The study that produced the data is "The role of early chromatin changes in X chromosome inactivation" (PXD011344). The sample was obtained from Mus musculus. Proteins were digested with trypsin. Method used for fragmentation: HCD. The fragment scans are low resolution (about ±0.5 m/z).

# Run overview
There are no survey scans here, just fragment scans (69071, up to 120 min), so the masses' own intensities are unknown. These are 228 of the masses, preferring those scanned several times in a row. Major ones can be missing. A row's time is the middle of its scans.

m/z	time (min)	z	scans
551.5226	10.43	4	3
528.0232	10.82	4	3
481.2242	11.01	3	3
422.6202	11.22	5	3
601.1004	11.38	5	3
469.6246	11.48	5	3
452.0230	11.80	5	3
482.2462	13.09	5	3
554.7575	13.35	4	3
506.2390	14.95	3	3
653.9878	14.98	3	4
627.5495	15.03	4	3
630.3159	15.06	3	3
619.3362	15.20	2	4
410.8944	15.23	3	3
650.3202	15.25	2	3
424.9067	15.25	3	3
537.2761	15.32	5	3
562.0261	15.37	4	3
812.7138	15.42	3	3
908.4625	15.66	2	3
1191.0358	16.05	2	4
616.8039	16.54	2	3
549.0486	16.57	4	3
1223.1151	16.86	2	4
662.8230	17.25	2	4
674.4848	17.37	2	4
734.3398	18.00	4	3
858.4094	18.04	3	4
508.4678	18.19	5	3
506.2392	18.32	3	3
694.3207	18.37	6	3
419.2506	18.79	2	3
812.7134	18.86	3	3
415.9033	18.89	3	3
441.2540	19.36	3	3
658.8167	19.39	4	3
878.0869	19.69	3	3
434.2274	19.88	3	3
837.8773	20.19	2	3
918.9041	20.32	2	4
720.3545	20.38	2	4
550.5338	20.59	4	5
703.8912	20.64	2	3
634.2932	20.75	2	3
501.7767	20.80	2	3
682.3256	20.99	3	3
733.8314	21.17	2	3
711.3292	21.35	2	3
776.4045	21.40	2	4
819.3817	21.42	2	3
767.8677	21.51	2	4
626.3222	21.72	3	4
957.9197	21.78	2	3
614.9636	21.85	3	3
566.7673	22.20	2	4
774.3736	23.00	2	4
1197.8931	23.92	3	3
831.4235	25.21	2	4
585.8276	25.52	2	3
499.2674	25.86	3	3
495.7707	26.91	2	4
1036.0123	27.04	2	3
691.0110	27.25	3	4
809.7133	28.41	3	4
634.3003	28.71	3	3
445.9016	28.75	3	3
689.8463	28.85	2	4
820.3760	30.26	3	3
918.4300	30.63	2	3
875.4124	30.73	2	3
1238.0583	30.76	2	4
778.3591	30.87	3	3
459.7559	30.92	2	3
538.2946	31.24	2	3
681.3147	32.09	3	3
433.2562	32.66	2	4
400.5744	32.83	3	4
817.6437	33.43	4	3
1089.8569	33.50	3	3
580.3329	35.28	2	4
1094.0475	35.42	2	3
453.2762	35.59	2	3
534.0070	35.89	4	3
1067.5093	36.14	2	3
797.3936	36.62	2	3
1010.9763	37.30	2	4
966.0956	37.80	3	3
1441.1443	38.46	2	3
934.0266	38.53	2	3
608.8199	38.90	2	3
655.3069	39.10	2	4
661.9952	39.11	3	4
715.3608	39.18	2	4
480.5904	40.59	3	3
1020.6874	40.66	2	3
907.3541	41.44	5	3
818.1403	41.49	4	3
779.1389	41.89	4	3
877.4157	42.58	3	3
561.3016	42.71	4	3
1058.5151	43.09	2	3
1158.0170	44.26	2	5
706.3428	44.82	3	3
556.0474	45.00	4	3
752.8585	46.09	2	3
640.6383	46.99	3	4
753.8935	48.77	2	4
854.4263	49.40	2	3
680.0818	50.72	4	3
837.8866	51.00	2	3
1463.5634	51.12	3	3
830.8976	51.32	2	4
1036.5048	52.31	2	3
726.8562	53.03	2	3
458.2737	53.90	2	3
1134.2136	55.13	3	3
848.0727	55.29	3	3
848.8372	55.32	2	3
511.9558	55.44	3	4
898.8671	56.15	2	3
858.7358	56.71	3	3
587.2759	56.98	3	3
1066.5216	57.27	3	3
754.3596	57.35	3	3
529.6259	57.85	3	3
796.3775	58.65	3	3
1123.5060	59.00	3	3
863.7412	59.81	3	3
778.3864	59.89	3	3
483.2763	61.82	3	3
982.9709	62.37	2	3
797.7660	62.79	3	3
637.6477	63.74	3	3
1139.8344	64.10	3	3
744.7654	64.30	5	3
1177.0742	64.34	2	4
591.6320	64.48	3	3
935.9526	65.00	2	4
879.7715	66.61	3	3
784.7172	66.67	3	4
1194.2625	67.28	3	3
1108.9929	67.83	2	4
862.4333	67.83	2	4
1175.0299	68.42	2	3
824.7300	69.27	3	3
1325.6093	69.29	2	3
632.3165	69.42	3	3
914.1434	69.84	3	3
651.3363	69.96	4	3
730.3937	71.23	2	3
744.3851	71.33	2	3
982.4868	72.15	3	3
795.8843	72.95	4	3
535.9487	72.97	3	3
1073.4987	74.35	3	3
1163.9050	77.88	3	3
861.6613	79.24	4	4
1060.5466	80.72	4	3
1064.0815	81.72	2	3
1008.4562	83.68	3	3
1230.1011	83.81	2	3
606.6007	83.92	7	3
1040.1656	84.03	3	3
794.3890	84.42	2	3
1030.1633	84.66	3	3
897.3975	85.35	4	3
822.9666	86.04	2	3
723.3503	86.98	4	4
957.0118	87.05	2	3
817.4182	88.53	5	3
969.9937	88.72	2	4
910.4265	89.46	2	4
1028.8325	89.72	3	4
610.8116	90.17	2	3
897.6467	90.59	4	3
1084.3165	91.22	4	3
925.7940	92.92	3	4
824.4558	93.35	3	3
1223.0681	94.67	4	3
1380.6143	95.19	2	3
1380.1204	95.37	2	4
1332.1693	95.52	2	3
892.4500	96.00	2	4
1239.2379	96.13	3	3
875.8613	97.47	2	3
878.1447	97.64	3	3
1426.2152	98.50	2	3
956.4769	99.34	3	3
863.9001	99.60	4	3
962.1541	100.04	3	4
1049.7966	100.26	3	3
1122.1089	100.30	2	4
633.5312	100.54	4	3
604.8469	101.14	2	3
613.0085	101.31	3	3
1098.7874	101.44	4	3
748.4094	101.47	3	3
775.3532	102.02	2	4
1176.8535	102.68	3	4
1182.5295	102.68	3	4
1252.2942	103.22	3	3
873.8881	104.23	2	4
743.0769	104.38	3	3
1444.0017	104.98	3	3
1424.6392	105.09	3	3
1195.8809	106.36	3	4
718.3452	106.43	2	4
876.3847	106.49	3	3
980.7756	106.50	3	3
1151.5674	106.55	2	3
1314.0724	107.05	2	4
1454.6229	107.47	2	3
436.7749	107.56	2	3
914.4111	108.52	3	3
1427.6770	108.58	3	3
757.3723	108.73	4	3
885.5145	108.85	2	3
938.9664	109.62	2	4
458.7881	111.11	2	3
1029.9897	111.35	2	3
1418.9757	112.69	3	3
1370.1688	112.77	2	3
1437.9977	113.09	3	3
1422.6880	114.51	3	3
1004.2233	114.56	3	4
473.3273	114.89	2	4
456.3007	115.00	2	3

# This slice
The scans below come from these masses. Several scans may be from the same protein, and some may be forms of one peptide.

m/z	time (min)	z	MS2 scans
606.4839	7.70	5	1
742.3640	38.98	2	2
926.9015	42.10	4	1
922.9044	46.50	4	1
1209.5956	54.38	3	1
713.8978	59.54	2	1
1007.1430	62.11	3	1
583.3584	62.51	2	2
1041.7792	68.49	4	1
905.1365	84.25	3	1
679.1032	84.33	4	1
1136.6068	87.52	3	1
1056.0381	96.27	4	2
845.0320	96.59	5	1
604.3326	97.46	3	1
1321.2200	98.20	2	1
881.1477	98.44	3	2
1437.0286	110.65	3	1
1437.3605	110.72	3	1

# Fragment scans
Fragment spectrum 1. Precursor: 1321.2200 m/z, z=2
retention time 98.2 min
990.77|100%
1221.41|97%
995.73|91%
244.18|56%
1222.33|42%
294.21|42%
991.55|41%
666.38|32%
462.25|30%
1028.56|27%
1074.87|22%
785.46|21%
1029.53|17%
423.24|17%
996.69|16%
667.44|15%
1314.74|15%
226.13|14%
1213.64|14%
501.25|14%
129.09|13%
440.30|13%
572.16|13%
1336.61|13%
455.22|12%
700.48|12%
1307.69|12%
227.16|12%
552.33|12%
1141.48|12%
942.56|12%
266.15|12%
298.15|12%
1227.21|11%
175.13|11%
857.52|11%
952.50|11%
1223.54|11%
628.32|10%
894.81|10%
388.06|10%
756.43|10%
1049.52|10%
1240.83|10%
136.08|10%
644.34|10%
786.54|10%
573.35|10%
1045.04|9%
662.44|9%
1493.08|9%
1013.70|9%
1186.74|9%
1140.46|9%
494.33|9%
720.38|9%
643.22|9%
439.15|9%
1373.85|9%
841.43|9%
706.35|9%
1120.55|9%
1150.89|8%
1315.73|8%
Call: SLPPVPAPPPFLPSSEPPPAPPLDPK - 0.90
From: NHS-like protein 1 (Nhsl1, Q8CAF4)
Identified fragments:
- 990.77: y19++
- 1221.41: y24++
- 244.18: y2
- 666.38: y6
- 1028.56: y10
- 1074.87: y21++
- 1029.53: y10 iso1
- 667.44: y6 iso1
- 1314.74: y13-NH3
- 226.13: y2-H2O
- 1213.64: b12
- 129.09: y1-H2O
- 455.22: y4-NH3
- 552.33: y5-NH3
- 298.15: b3
- 644.34: b7-H2O
- 662.44: b7
- 494.33: b5
- 720.38: y7-NH3
- 1315.73: y13-NH3 iso1

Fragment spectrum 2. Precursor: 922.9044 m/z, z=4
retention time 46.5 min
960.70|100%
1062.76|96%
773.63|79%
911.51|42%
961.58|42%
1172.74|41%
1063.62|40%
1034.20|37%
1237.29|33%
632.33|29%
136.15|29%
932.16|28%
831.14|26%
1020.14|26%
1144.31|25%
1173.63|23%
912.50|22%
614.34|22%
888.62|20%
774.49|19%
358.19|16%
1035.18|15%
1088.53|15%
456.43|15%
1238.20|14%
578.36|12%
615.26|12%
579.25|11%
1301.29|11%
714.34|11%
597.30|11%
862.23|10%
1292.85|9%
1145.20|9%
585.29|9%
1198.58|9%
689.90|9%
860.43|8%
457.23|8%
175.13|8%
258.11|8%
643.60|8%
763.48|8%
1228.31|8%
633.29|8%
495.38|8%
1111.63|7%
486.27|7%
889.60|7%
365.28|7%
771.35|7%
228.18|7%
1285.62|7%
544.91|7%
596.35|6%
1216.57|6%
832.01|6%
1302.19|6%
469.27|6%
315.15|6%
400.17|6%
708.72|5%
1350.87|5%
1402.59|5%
Call: QGSGSSQPMEVQEGYGFGSDDPYSSAEPHVSGMKR - 0.98
From: Transcription intermediary factor 1-beta (Trim28, Q62318)
Identified fragments:
- 960.70: y18++
- 1062.76: y20++ or y29+++
- 773.63: y14++
- 911.51: y8
- 1172.74: y22++
- 1034.20: y19++
- 1237.29: y23++
- 632.33: b7
- 136.15: imm. Y
- 932.16: y17++
- 831.14: y15++
- 1020.14: y28+++
- 1144.31: y21++
- 912.50: y8 iso1
- 614.34: b7-H2O
- 888.62: y16++
- 1088.53: b11
- 456.43: y8++
- 578.36: y5
- 615.26: b7-H2O iso1
- 1301.29: y24++
- 1198.58: y11 or b12-H2O
- 689.90: y19+++
- 860.43: b9
- 175.13: y1
- 643.60: y12++
- 1228.31: y23-H2O++
- 633.29: b7 iso1
- 495.38: b10++
- 1111.63: y10
- 486.27: b6-H2O
- 365.28: b8++
- 1285.62: y12
- 544.91: b11++
- 1216.57: b12
- 400.17: b5-NH3
- 708.72: y20+++
- 1350.87: y25++
- 1402.59: b14

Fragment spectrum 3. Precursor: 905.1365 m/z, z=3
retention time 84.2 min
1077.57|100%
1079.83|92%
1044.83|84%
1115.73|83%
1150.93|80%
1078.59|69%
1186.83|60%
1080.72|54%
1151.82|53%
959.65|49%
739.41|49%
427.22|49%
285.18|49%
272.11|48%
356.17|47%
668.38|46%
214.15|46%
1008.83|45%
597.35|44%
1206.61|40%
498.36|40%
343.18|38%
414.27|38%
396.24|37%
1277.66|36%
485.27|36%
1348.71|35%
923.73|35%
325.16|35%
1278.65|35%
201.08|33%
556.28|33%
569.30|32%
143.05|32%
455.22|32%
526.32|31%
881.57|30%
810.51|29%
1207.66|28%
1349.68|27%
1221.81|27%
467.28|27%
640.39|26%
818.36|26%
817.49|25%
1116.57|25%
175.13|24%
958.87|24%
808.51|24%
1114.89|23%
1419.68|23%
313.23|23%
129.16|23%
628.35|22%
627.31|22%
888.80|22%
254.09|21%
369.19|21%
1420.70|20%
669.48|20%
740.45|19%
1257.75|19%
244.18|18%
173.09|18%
Call: EAAAAAAAAVAAAAAAAAAAEPYPASGTTKR - 0.99
From: RNA demethylase ALKBH5 (Alkbh5, Q3TSG4)
Identified fragments:
- 1077.57: y10
- 1079.83: y24++
- 1150.93: y26++
- 1078.59: y10 iso1
- 285.18: y2-H2O
- 272.11: b3
- 1008.83: y22++
- 1206.61: y11
- 343.18: b4
- 414.27: b5
- 396.24: b5-H2O
- 1277.66: y12
- 485.27: b6
- 1348.71: y13
- 923.73: y20++
- 325.16: b4-H2O or y6++
- 1278.65: y12 iso1
- 201.08: b2
- 556.28: b7
- 1207.66: y11 iso1
- 1349.68: y13 iso1
- 1221.81: y28++
- 467.28: b6-H2O
- 817.49: y8
- 175.13: y1
- 958.87: y21++
- 1114.89: y25++
- 1419.68: y14
- 627.31: b8
- 254.09: b3-H2O
- 1420.70: y14 iso1
- 244.18: a3
- 173.09: a2

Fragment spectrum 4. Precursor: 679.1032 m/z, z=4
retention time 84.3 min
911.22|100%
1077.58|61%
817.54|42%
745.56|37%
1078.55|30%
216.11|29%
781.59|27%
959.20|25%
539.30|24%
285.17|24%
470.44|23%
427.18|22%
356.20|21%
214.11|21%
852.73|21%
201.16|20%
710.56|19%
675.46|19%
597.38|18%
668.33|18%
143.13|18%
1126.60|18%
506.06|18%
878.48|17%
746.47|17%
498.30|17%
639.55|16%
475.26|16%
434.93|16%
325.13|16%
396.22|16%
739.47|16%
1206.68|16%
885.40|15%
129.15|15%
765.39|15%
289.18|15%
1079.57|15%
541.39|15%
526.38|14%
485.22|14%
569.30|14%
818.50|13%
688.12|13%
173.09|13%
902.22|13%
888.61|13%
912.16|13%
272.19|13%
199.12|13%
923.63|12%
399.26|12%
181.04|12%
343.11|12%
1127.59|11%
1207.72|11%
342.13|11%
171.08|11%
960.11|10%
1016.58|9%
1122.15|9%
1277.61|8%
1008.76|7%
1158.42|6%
The same neutral mass as scan 3, in a different charge state and at about the same time. Shared peaks include that scan's b6, y8, y10, y11, y12, y20++, y21++ and y22++.
Call: EAAAAAAAAVAAAAAAAAAAEPYPASGTTKR - 0.99
From: RNA demethylase ALKBH5 (Alkbh5, Q3TSG4)
Identified fragments:
- 1077.58: y10
- 817.54: y8
- 745.56: b20-H2O++
- 1078.55: y10 iso1
- 781.59: y16++
- 959.20: y21++
- 285.17: y2-H2O
- 852.73: y18++
- 201.16: b2
- 325.13: b4-H2O or y6++
- 396.22: b5-H2O
- 1206.68: y11
- 485.22: b6
- 818.50: y8 iso1
- 173.09: a2
- 272.19: b3
- 923.63: y20++
- 343.11: b4
- 1207.72: y11 iso1
- 1277.61: y12
- 1008.76: y22++

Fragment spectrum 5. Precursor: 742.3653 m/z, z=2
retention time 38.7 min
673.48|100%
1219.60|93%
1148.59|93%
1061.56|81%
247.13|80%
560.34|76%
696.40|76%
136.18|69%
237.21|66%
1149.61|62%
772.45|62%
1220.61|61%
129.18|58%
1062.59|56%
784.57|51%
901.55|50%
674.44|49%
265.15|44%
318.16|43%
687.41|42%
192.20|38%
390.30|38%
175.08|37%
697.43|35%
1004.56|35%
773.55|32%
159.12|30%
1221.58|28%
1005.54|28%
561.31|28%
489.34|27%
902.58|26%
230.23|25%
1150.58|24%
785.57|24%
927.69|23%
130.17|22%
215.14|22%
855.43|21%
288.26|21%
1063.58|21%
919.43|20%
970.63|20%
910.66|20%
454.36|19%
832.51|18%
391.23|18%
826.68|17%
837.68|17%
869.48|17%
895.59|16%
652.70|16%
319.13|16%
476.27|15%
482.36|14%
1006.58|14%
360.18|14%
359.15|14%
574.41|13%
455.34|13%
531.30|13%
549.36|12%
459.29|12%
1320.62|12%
Call: YTASGCEVIAVNTR - 0.99
From: Lysine-specific histone demethylase 1A (Kdm1a, Q6ZQ88)
Identified fragments:
- 673.48: y6
- 1219.60: y12
- 1148.59: y11
- 1061.56: y10
- 247.13: b2-H2O
- 560.34: y5
- 237.21: a2
- 1149.61: y11 iso1
- 772.45: y7
- 1220.61: y12 iso1
- 1062.59: y10 iso1
- 901.55: y8
- 674.44: y6 iso1
- 265.15: b2
- 318.16: b3-H2O
- 390.30: y3
- 175.08: y1
- 1004.56: y9
- 773.55: y7 iso1
- 561.31: y5 iso1
- 489.34: y4
- 902.58: y8 iso1
- 531.30: y10++
- 1320.62: y13

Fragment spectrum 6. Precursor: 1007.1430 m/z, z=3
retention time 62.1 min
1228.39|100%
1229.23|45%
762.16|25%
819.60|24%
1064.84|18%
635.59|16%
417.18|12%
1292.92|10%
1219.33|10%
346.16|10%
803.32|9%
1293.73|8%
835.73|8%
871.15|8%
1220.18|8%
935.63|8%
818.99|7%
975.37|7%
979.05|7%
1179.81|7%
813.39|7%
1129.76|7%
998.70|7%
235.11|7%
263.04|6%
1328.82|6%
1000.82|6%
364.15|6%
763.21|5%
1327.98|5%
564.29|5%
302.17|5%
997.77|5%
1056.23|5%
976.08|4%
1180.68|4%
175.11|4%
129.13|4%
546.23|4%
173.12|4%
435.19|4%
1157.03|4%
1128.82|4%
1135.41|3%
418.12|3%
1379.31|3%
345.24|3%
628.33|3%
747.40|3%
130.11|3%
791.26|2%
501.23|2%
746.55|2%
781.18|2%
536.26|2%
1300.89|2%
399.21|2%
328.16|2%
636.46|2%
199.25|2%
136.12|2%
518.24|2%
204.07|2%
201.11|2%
Call: DFTAEPTENGSEAFPGVPSPTRAEGEAVR selected as M+1 - 0.85; or DFTAEPTEN(deam)GSEAFPGVPSPTRAEGEAVR - 0.10
A deamidated peptide is hard to tell from a heavier isotope of the unmodified one.
From: NHS-like protein 1 (Nhsl1, Q8CAF4)
Identified fragments (first sequence):
- 1228.39: y24++
- 762.16: y15++ or b7
- 1064.84: y21++
- 635.59: y12++
- 417.18: b4-H2O
- 1292.92: y25++
- 1219.33: y24-H2O++
- 346.16: b3-H2O
- 835.73: y16++
- 871.15: y17++
- 935.63: y18++
- 979.05: y19++
- 235.11: a2
- 263.04: b2
- 364.15: b3
- 564.29: b5
- 175.11: y1
- 546.23: b5-H2O
- 173.12: y3++
- 435.19: b4
- 418.12: b4-H2O iso1
- 345.24: y3
- 328.16: y3-NH3

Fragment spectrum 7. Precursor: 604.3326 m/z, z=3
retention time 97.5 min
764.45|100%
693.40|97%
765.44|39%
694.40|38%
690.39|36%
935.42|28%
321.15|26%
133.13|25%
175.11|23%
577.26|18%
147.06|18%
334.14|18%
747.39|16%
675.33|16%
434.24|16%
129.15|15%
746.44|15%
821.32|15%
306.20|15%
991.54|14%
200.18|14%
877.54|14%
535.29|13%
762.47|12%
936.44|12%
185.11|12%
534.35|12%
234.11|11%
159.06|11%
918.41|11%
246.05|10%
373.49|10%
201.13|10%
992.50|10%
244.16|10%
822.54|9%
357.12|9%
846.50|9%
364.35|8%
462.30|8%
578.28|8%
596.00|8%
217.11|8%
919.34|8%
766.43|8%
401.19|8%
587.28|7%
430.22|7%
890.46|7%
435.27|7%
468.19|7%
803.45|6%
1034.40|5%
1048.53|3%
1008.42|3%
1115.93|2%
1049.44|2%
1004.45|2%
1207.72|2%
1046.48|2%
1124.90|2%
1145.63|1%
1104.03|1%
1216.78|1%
Call: VRKYKQMMLECIIR - 0.50
From: Maestro heat-like repeat-containing protein family member 2B (Mroh2b, Q7M6Y6), if the peptide is right
Identified fragments:
- 175.11: y1
- 675.33: b5
- 746.44: y6
- 877.54: y7
- 762.47: b12++
- 401.19: y3
- 430.22: y7-H2O++
- 468.19: b7++
- 803.45: b6
- 1048.53: b8-NH3
- 1008.42: y8
- 1049.44: b8-NH3 iso1

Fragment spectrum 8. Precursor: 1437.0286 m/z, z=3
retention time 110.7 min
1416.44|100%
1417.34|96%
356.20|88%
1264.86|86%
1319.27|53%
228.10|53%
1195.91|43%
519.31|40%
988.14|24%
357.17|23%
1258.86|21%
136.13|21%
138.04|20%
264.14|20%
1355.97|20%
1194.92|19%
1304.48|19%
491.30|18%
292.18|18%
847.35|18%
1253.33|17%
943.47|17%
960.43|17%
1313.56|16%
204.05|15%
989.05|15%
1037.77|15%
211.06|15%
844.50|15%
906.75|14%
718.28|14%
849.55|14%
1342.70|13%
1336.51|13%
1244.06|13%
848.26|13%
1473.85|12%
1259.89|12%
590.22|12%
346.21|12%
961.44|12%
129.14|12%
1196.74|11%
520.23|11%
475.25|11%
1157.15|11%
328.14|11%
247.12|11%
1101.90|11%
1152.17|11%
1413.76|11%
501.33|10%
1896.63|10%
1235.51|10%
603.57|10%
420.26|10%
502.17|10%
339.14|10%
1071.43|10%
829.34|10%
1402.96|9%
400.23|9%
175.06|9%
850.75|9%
Call: VQQYPFTEDQEIPETDWEVYLRETANAIVSQQTPQR - 0.90
From: Replication factor C subunit 3 (Rfc3, Q8R323)
Identified fragments:
- 1416.44: y24++
- 356.20: b3
- 228.10: b2
- 519.31: b4
- 988.14: y17++
- 357.17: b3 iso1
- 136.13: imm. Y
- 1194.92: y20++
- 491.30: a4
- 847.35: b7-NH3
- 943.47: y8
- 1037.77: y18++
- 211.06: b2-NH3
- 844.50: y7
- 520.23: b4 iso1
- 328.14: a3
- 1101.90: y19++
- 1413.76: y13
- 501.33: y4
- 339.14: b3-NH3
- 400.23: y3
- 175.06: y1

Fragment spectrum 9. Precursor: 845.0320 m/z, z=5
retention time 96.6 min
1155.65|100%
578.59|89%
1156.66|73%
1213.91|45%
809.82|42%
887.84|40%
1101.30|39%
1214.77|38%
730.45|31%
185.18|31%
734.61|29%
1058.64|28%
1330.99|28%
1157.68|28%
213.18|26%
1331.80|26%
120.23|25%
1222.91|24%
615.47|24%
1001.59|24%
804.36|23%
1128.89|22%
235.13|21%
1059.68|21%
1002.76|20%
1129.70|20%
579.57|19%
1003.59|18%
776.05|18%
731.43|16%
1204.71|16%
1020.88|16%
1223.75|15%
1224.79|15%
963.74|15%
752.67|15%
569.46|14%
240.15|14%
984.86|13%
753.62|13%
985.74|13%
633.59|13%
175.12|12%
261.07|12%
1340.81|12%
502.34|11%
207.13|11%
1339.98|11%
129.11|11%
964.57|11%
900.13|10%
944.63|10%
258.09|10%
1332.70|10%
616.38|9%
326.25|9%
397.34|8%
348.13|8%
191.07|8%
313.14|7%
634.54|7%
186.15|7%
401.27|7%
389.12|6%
Call: VLLALFCHEPCRPLHQLATDSTFS(-h2o)M(ox)EQPGGTLDLTLIR - 0.10; or VLLALFCHEPCRPLHQLATDSTFSM(ox)E(-h2o)QPGGTLDLTLIR - 0.10; or VLLALFCHEPCRPLHQLATDS(-h2o)TFSM(ox)EQPGGTLDLTLIR - 0.05; or VLLALFCHEPCRPLHQLATDST(-h2o)FSM(ox)EQPGGTLDLTLIR - 0.05
The site of the modification is ambiguous.
From: Transcription intermediary factor 1-beta (Trim28, Q62318), if the peptide is right
Identified fragments (first sequence):
- 1155.65: y11
- 578.59: y11++
- 1156.66: y11 iso1
- 730.45: y6
- 185.18: a2
- 1058.64: y10
- 213.18: b2
- 120.23: imm. F
- 615.47: y5
- 1001.59: y9
- 1059.68: y10 iso1
- 731.43: y6 iso1
- 175.12: y1
- 502.34: y4
- 944.63: y8
- 616.38: y5 iso1
- 326.25: b3
- 397.34: b4
- 401.27: y3

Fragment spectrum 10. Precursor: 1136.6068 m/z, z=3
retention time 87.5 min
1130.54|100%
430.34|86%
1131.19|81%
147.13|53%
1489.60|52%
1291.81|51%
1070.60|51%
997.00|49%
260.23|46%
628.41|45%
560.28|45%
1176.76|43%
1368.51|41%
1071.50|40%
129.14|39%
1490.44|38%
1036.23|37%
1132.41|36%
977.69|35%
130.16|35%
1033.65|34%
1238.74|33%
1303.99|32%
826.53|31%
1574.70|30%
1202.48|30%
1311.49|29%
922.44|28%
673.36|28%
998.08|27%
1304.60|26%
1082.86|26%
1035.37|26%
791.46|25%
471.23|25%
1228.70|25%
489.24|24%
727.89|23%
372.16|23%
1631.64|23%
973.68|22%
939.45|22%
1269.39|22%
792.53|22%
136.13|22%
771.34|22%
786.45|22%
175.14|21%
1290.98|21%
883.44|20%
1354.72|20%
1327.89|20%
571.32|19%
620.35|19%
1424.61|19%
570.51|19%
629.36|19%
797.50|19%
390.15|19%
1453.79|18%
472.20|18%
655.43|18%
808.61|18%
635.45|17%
Call: (carb)-MESVALLQRPSQAPSASALASESARPLADGLIK - 0.25
From: NUAK family SNF1-like kinase 2 (Nuak2, Q8BZN4), if the peptide is right
Identified fragments:
- 1130.54: precursor-H2O+++
- 430.34: y4
- 147.13: y1
- 1489.60: b29++
- 1291.81: b25++
- 260.23: y2
- 628.41: b11++
- 129.14: y1-H2O
- 977.69: y20++
- 826.53: y8
- 1574.70: b31++
- 1311.49: y26++
- 727.89: b13++
- 1631.64: b32++
- 973.68: y29+++
- 175.14: b1
- 571.32: y11++
- 1424.61: y28++
- 797.50: y16-H2O++
- 808.61: y8-H2O
- 635.45: y12++

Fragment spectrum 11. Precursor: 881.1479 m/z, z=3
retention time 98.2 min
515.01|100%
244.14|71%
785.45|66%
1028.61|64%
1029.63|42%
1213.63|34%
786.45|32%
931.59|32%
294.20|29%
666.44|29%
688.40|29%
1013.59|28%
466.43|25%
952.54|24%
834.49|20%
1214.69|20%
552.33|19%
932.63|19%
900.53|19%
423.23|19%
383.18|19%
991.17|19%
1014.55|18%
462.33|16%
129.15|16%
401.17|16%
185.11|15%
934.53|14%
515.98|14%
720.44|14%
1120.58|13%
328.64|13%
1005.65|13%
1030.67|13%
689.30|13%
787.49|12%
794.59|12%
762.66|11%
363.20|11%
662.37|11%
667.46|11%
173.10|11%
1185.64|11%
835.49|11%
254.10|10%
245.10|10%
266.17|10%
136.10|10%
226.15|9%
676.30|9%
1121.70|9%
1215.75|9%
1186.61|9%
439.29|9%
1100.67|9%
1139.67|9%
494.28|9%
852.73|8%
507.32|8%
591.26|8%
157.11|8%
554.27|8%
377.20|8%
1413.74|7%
The same neutral mass as scan 1, in a different charge state and at about the same time. The peaks in common include scan 1's b5, b7, b12, y2, y6 and y10.
Call: SLPPVPAPPPFLPSSEPPPAPPLDPK - 0.90
From: NHS-like protein 1 (Nhsl1, Q8CAF4)
Identified fragments:
- 515.01: y10++
- 244.14: y2
- 1028.61: y10
- 1029.63: y10 iso1
- 1213.63: b12
- 931.59: y9
- 666.44: y6
- 466.43: y9++
- 834.49: y8
- 1214.69: b12 iso1
- 552.33: y5-NH3
- 932.63: y9 iso1
- 129.15: y1-H2O
- 720.44: y7-NH3
- 662.37: b7
- 667.46: y6 iso1
- 173.10: a2
- 835.49: y8 iso1
- 226.15: y2-H2O
- 1100.67: b11
- 1139.67: y11-H2O
- 494.28: b5
- 591.26: b6
- 377.20: b4-H2O

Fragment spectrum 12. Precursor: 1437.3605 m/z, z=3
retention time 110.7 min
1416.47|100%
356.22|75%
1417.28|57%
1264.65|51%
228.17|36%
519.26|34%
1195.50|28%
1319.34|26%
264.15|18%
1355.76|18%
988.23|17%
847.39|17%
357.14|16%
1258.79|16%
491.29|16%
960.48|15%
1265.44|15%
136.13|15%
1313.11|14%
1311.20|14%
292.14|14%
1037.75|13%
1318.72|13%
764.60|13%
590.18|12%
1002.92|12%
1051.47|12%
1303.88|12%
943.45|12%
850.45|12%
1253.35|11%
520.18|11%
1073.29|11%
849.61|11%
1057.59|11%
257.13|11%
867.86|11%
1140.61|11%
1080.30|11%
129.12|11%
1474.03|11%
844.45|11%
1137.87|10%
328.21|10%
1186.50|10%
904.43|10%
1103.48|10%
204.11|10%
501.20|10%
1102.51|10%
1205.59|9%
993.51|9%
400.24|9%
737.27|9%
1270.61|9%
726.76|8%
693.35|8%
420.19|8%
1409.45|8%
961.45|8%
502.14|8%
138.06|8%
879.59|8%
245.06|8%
Call: VQQYPFTEDQEIPETDWEVYLRETAN(deam)AIVSQQTPQR - 0.15; or VQQYPFTEDQEIPETDWEVYLRETANAIVSQQTPQR selected as M+1 - 0.15
From: Replication factor C subunit 3 (Rfc3, Q8R323), if the peptide is right
Identified fragments (first sequence):
- 1416.47: y24++
- 356.22: b3
- 1264.65: y32+++
- 228.17: b2
- 519.26: b4
- 1195.50: y20++
- 1319.34: y33+++
- 847.39: b7-NH3
- 357.14: b3 iso1
- 491.29: a4
- 136.13: imm. Y
- 1303.88: y22++
- 943.45: y8
- 850.45: y15++
- 1253.35: y21++
- 520.18: b4 iso1
- 844.45: y7
- 328.21: a3
- 501.20: y4
- 1102.51: y19++
- 993.51: b8
- 400.24: y3

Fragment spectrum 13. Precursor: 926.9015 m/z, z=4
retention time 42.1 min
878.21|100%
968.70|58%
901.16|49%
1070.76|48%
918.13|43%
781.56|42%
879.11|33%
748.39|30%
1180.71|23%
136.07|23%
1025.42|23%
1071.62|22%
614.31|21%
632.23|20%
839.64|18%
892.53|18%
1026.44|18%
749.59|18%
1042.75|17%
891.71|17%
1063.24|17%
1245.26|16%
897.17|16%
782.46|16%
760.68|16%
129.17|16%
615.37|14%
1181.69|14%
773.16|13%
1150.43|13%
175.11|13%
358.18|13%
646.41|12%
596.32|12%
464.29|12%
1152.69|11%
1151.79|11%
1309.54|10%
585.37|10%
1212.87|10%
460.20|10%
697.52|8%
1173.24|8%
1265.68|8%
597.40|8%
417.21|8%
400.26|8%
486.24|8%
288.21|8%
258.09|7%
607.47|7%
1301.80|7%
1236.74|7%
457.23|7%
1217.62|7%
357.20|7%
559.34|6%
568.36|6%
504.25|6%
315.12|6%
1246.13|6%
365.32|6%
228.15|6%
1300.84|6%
Against scan 2, this peptide measures about 15.99 Da heavier. The peaks in common include scan 2's b7, b8++ and y1. Moved by the same mass, divided by the ion's charge: scan 2's y8++ to 464.29, y12 to 1301.80, y14++ to 781.56, y18++ to 968.70, y22++ to 1180.71.
Call: QGSGSSQPMEVQEGYGFGSDDPYSSAEPHVSGM(ox)KR - 0.90
From: Transcription intermediary factor 1-beta (Trim28, Q62318)
Identified fragments:
- 968.70: y18++
- 1070.76: y20++
- 781.56: y14++
- 1180.71: y22++
- 136.07: imm. Y
- 1025.42: y28+++
- 614.31: b7-H2O
- 632.23: b7
- 1245.26: y23++
- 175.11: y1
- 464.29: y8++
- 1309.54: y24++
- 417.21: b5
- 400.26: b5-NH3
- 486.24: b6-H2O
- 1301.80: y12
- 504.25: b6
- 365.32: b8++

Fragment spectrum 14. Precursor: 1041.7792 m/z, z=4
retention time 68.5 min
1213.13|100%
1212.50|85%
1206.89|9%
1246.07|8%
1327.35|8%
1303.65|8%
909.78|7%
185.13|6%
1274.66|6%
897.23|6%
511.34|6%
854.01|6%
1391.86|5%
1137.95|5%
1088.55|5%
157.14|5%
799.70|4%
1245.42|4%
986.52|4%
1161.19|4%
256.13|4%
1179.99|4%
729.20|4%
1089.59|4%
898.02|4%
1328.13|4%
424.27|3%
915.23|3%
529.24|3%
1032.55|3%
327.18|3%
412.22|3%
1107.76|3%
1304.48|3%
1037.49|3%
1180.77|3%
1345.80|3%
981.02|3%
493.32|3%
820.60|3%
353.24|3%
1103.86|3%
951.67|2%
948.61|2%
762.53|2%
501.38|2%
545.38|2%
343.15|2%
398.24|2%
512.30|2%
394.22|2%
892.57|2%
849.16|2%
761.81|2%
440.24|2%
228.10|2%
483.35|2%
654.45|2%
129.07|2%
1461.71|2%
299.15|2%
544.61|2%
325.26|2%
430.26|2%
Call: ALASSVPGATTLLSLHDSEVSLNAPANRENGSQAILYHCR selected as M+1 - 0.60; or ALASSVPGATTLLSLHDSEVSLNAPANREN(deam)GSQAILYHCR - 0.20; or ALASSVPGATTLLSLHDSEVSLNAPAN(deam)RENGSQAILYHCR - 0.05
A deamidated peptide is hard to tell from a heavier isotope of the unmodified one.
From: NHS-like protein 1 (Nhsl1, Q8CAF4)
Identified fragments (first sequence):
- 1212.50: y34+++
- 1327.35: y38+++
- 185.13: b2
- 511.34: b6-H2O
- 986.52: y8-NH3
- 256.13: b3
- 529.24: b6
- 412.22: b5-H2O
- 1107.76: y20++
- 343.15: b4
- 398.24: y3-NH3
- 512.30: b6-H2O iso1
- 430.26: b5

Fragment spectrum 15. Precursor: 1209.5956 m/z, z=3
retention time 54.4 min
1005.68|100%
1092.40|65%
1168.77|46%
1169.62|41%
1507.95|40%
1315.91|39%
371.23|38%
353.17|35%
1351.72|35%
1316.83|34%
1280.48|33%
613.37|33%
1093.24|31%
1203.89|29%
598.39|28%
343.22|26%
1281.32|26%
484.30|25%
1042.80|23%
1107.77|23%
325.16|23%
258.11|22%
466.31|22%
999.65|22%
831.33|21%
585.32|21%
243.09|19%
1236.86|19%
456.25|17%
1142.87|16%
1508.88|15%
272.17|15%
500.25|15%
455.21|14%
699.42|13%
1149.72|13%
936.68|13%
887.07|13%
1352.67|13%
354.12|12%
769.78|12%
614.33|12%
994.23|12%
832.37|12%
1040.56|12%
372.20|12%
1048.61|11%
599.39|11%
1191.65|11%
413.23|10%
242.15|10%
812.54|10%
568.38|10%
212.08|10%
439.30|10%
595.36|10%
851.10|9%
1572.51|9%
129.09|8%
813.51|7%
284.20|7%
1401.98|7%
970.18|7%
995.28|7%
Call: EAGLLEPN(deam)TAASSSDPVDVSKEEGSDEVLTPTKPR - 0.30; or EAGLLEPNTAASSSDPVDVSKEEGSDEVLTPTKPR selected as M+1 - 0.20
A deamidated peptide is hard to tell from a heavier isotope of the unmodified one.
From: NHS-like protein 1 (Nhsl1, Q8CAF4), if the peptide is right
Identified fragments (first sequence):
- 1005.68: y29+++
- 1092.40: y20++
- 1507.95: y29++
- 1315.91: y25++
- 371.23: b4
- 353.17: b4-H2O
- 1280.48: y24++
- 613.37: b6
- 1203.89: precursor-H2O+++
- 598.39: y5
- 343.22: a4
- 484.30: b5
- 258.11: b3
- 466.31: b5-H2O
- 585.32: a6
- 1236.86: y23++ or b25++
- 456.25: a5 or y8++
- 1142.87: y33+++
- 272.17: y2
- 699.42: y6
- 1149.72: y21++
- 936.68: y17++
- 887.07: y16++
- 354.12: b4-H2O iso1
- 614.33: b6 iso1
- 994.23: y18++
- 1040.56: y9 or a11
- 372.20: b4 iso1
- 1048.61: y30+++
- 599.39: y5 iso1
- 413.23: b8++
- 812.54: y7
- 595.36: b6-H2O
- 1572.51: y30++
- 1401.98: y27++

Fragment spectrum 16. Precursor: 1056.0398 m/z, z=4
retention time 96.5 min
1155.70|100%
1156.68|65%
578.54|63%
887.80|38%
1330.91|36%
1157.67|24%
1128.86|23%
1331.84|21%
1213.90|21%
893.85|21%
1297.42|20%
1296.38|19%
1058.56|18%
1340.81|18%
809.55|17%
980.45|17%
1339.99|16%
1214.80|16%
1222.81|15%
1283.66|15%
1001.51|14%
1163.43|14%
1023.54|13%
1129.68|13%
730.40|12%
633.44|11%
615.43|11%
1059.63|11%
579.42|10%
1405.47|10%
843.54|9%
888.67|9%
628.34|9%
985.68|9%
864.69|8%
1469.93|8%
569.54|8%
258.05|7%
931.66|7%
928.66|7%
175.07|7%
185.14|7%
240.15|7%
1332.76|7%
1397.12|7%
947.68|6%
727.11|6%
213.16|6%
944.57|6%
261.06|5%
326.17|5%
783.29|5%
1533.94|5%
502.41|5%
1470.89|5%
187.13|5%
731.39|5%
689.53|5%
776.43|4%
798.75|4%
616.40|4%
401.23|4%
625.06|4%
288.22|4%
Call: VLLALFCHEPCRPLHQLATDSTFS(-h2o)M(ox)EQPGGTLDLTLIR - 0.20; or VLLALFCHEPCRPLHQLATDSTFSM(ox)E(-h2o)QPGGTLDLTLIR - 0.20; or VLLALFCHEPCRPLHQLATDS(-h2o)TFSM(ox)EQPGGTLDLTLIR - 0.20; or VLLALFCHEPCRPLHQLATDST(-h2o)FSM(ox)EQPGGTLDLTLIR - 0.10
The site of the modification is ambiguous.
From: Transcription intermediary factor 1-beta (Trim28, Q62318), if the peptide is right
Identified fragments (first sequence):
- 1155.70: y11
- 1156.68: y11 iso1
- 578.54: y11++
- 1297.42: b23++
- 1058.56: y10
- 980.45: b26+++
- 1283.66: y12
- 1001.51: y9
- 730.40: y6
- 615.43: y5
- 1059.63: y10 iso1
- 1405.47: b25++
- 843.54: y7
- 1469.93: b26++
- 175.07: y1
- 185.14: a2
- 213.16: b2
- 944.57: y8
- 326.17: b3
- 1533.94: b27++
- 502.41: y4
- 731.39: y6 iso1
- 616.40: y5 iso1
- 401.23: y3
- 288.22: y2

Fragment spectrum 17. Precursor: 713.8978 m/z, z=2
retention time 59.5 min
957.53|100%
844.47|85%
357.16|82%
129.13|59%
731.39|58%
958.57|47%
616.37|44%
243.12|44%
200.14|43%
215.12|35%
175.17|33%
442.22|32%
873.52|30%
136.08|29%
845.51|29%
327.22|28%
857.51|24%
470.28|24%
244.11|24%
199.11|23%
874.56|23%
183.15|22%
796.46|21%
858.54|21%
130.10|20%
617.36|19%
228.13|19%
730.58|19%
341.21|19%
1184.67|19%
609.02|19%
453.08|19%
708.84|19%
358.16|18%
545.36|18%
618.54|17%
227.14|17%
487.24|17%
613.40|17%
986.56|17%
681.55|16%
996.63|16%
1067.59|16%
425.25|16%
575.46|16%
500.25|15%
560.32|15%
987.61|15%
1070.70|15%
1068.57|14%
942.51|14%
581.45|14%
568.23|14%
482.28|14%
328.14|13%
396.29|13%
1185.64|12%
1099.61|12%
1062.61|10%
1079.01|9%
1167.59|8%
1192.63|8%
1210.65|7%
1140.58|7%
Call: LENILLDANGNIK - 0.99
From: NUAK family SNF1-like kinase 2 (Nuak2, Q8BZN4)
Identified fragments:
- 957.53: y9
- 844.47: y8
- 357.16: b3
- 129.13: y1-H2O
- 731.39: y7
- 958.57: y9 iso1
- 616.37: y6
- 243.12: b2
- 215.12: a2
- 845.51: y8 iso1
- 470.28: b4
- 617.36: y6 iso1
- 1184.67: y11
- 358.16: b3 iso1
- 545.36: y5
- 996.63: b9
- 1070.70: y10
- 1185.64: y11 iso1
- 1167.59: b11

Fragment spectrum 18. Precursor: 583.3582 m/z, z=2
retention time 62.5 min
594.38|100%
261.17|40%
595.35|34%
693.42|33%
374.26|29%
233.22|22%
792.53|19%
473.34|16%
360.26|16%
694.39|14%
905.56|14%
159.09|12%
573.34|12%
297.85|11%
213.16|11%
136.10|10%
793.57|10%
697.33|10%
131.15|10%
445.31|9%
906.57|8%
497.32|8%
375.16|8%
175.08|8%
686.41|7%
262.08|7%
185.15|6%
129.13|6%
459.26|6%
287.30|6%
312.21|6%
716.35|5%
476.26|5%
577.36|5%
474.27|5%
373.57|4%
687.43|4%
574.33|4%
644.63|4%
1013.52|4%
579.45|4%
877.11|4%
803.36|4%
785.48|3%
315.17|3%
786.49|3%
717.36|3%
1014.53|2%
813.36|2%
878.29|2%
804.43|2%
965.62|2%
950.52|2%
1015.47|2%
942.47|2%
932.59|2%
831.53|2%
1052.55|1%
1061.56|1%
Call: LFLVVPPPQR - 0.99
From: NHS-like protein 1 (Nhsl1, Q8CAF4)
Identified fragments:
- 594.38: y5
- 261.17: b2
- 595.35: y5 iso1
- 693.42: y6
- 374.26: b3
- 233.22: a2
- 792.53: y7
- 473.34: b4
- 694.39: y6 iso1
- 905.56: y8
- 297.85: y5++
- 793.57: y7 iso1
- 445.31: a4
- 906.57: y8 iso1
- 497.32: y4
- 375.16: b3 iso1
- 175.08: y1
- 577.36: y5-NH3
- 474.27: b4 iso1

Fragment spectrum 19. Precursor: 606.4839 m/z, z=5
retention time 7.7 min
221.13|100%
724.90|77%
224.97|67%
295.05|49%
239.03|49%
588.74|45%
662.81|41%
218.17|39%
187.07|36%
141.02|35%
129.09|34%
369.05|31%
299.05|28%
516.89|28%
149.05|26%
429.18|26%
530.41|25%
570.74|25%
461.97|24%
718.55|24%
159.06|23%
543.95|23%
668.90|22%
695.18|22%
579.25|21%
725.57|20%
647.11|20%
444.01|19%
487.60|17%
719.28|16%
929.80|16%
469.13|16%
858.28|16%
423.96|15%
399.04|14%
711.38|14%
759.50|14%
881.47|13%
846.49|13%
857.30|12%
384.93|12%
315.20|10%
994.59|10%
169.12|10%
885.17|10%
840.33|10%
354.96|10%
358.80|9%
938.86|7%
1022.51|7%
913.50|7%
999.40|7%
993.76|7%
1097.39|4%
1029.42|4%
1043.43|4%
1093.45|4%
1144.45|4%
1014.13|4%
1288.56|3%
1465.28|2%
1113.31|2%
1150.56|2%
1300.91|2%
Call: ADAGKDANNPAENGDAKTDQAQKAEGAGDAK - 0.90
From: Non-histone chromosomal protein HMG-17 (Hmgn2, P09602)
Identified fragments:
- 724.90: y22+++
- 218.17: y2
- 187.07: b2
- 129.09: y1-H2O
- 429.18: b9++
- 530.41: y16+++ or a6
- 718.55: y8
- 159.06: a2
- 668.90: y20+++
- 647.11: y7
- 423.96: y9++
- 759.50: y15++
- 846.49: y9
- 857.30: b9
- 169.12: b2-H2O
- 840.33: b9-NH3
- 993.76: y20-H2O++
- 1288.56: y13

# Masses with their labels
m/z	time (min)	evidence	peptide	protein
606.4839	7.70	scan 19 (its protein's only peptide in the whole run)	ADAGKDANNPAENGDAKTDQAQKAEGAGDAK	Hmgn2 (rests on one peptide)
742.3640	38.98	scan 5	YTASGCEVIAVNTR	Kdm1a
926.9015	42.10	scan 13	QGSGSSQPMEVQEGYGFGSDDPYSSAEPHVSGM(ox)KR	Trim28
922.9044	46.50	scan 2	QGSGSSQPMEVQEGYGFGSDDPYSSAEPHVSGMKR	Trim28
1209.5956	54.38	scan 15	EAGLLEPN(deam)TAASSSDPVDVSKEEGSDEVLTPTKPR (only a guess)	Nhsl1, if the peptide is right
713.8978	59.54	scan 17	LENILLDANGNIK	Nuak2
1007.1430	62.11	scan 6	DFTAEPTENGSEAFPGVPSPTRAEGEAVR selected as M+1	Nhsl1
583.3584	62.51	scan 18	LFLVVPPPQR	Nhsl1
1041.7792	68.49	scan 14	ALASSVPGATTLLSLHDSEVSLNAPANRENGSQAILYHCR selected as M+1 (uncertain)	Nhsl1
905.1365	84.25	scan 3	EAAAAAAAAVAAAAAAAAAAEPYPASGTTKR	Alkbh5
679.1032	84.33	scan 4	EAAAAAAAAVAAAAAAAAAAEPYPASGTTKR	Alkbh5
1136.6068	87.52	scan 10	(carb)-MESVALLQRPSQAPSASALASESARPLADGLIK (only a guess)	Nuak2, if the peptide is right
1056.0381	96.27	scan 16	VLLALFCHEPCRPLHQLATDSTFS(-h2o)M(ox)EQPGGTLDLTLIR (only a guess)	Trim28, if the peptide is right
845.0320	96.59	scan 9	VLLALFCHEPCRPLHQLATDSTFS(-h2o)M(ox)EQPGGTLDLTLIR (only a guess)	Trim28, if the peptide is right
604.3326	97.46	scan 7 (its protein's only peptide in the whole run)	VRKYKQMMLECIIR (only a guess)	Mroh2b, if the peptide is right (rests on one peptide)
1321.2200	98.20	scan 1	SLPPVPAPPPFLPSSEPPPAPPLDPK	Nhsl1
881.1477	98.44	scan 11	SLPPVPAPPPFLPSSEPPPAPPLDPK	Nhsl1
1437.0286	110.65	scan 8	VQQYPFTEDQEIPETDWEVYLRETANAIVSQQTPQR	Rfc3
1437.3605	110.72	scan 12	VQQYPFTEDQEIPETDWEVYLRETAN(deam)AIVSQQTPQR (only a guess)	Rfc3, if the peptide is right

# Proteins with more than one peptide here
- Scans 1, 6, 11, 14 and 18: 4 peptides of NHS-like protein 1 (Nhsl1, Q8CAF4). These scans cover residues 481-520, 998-1023 and 1190-1228 of its 1587 residues. Scan 15 may belong here too.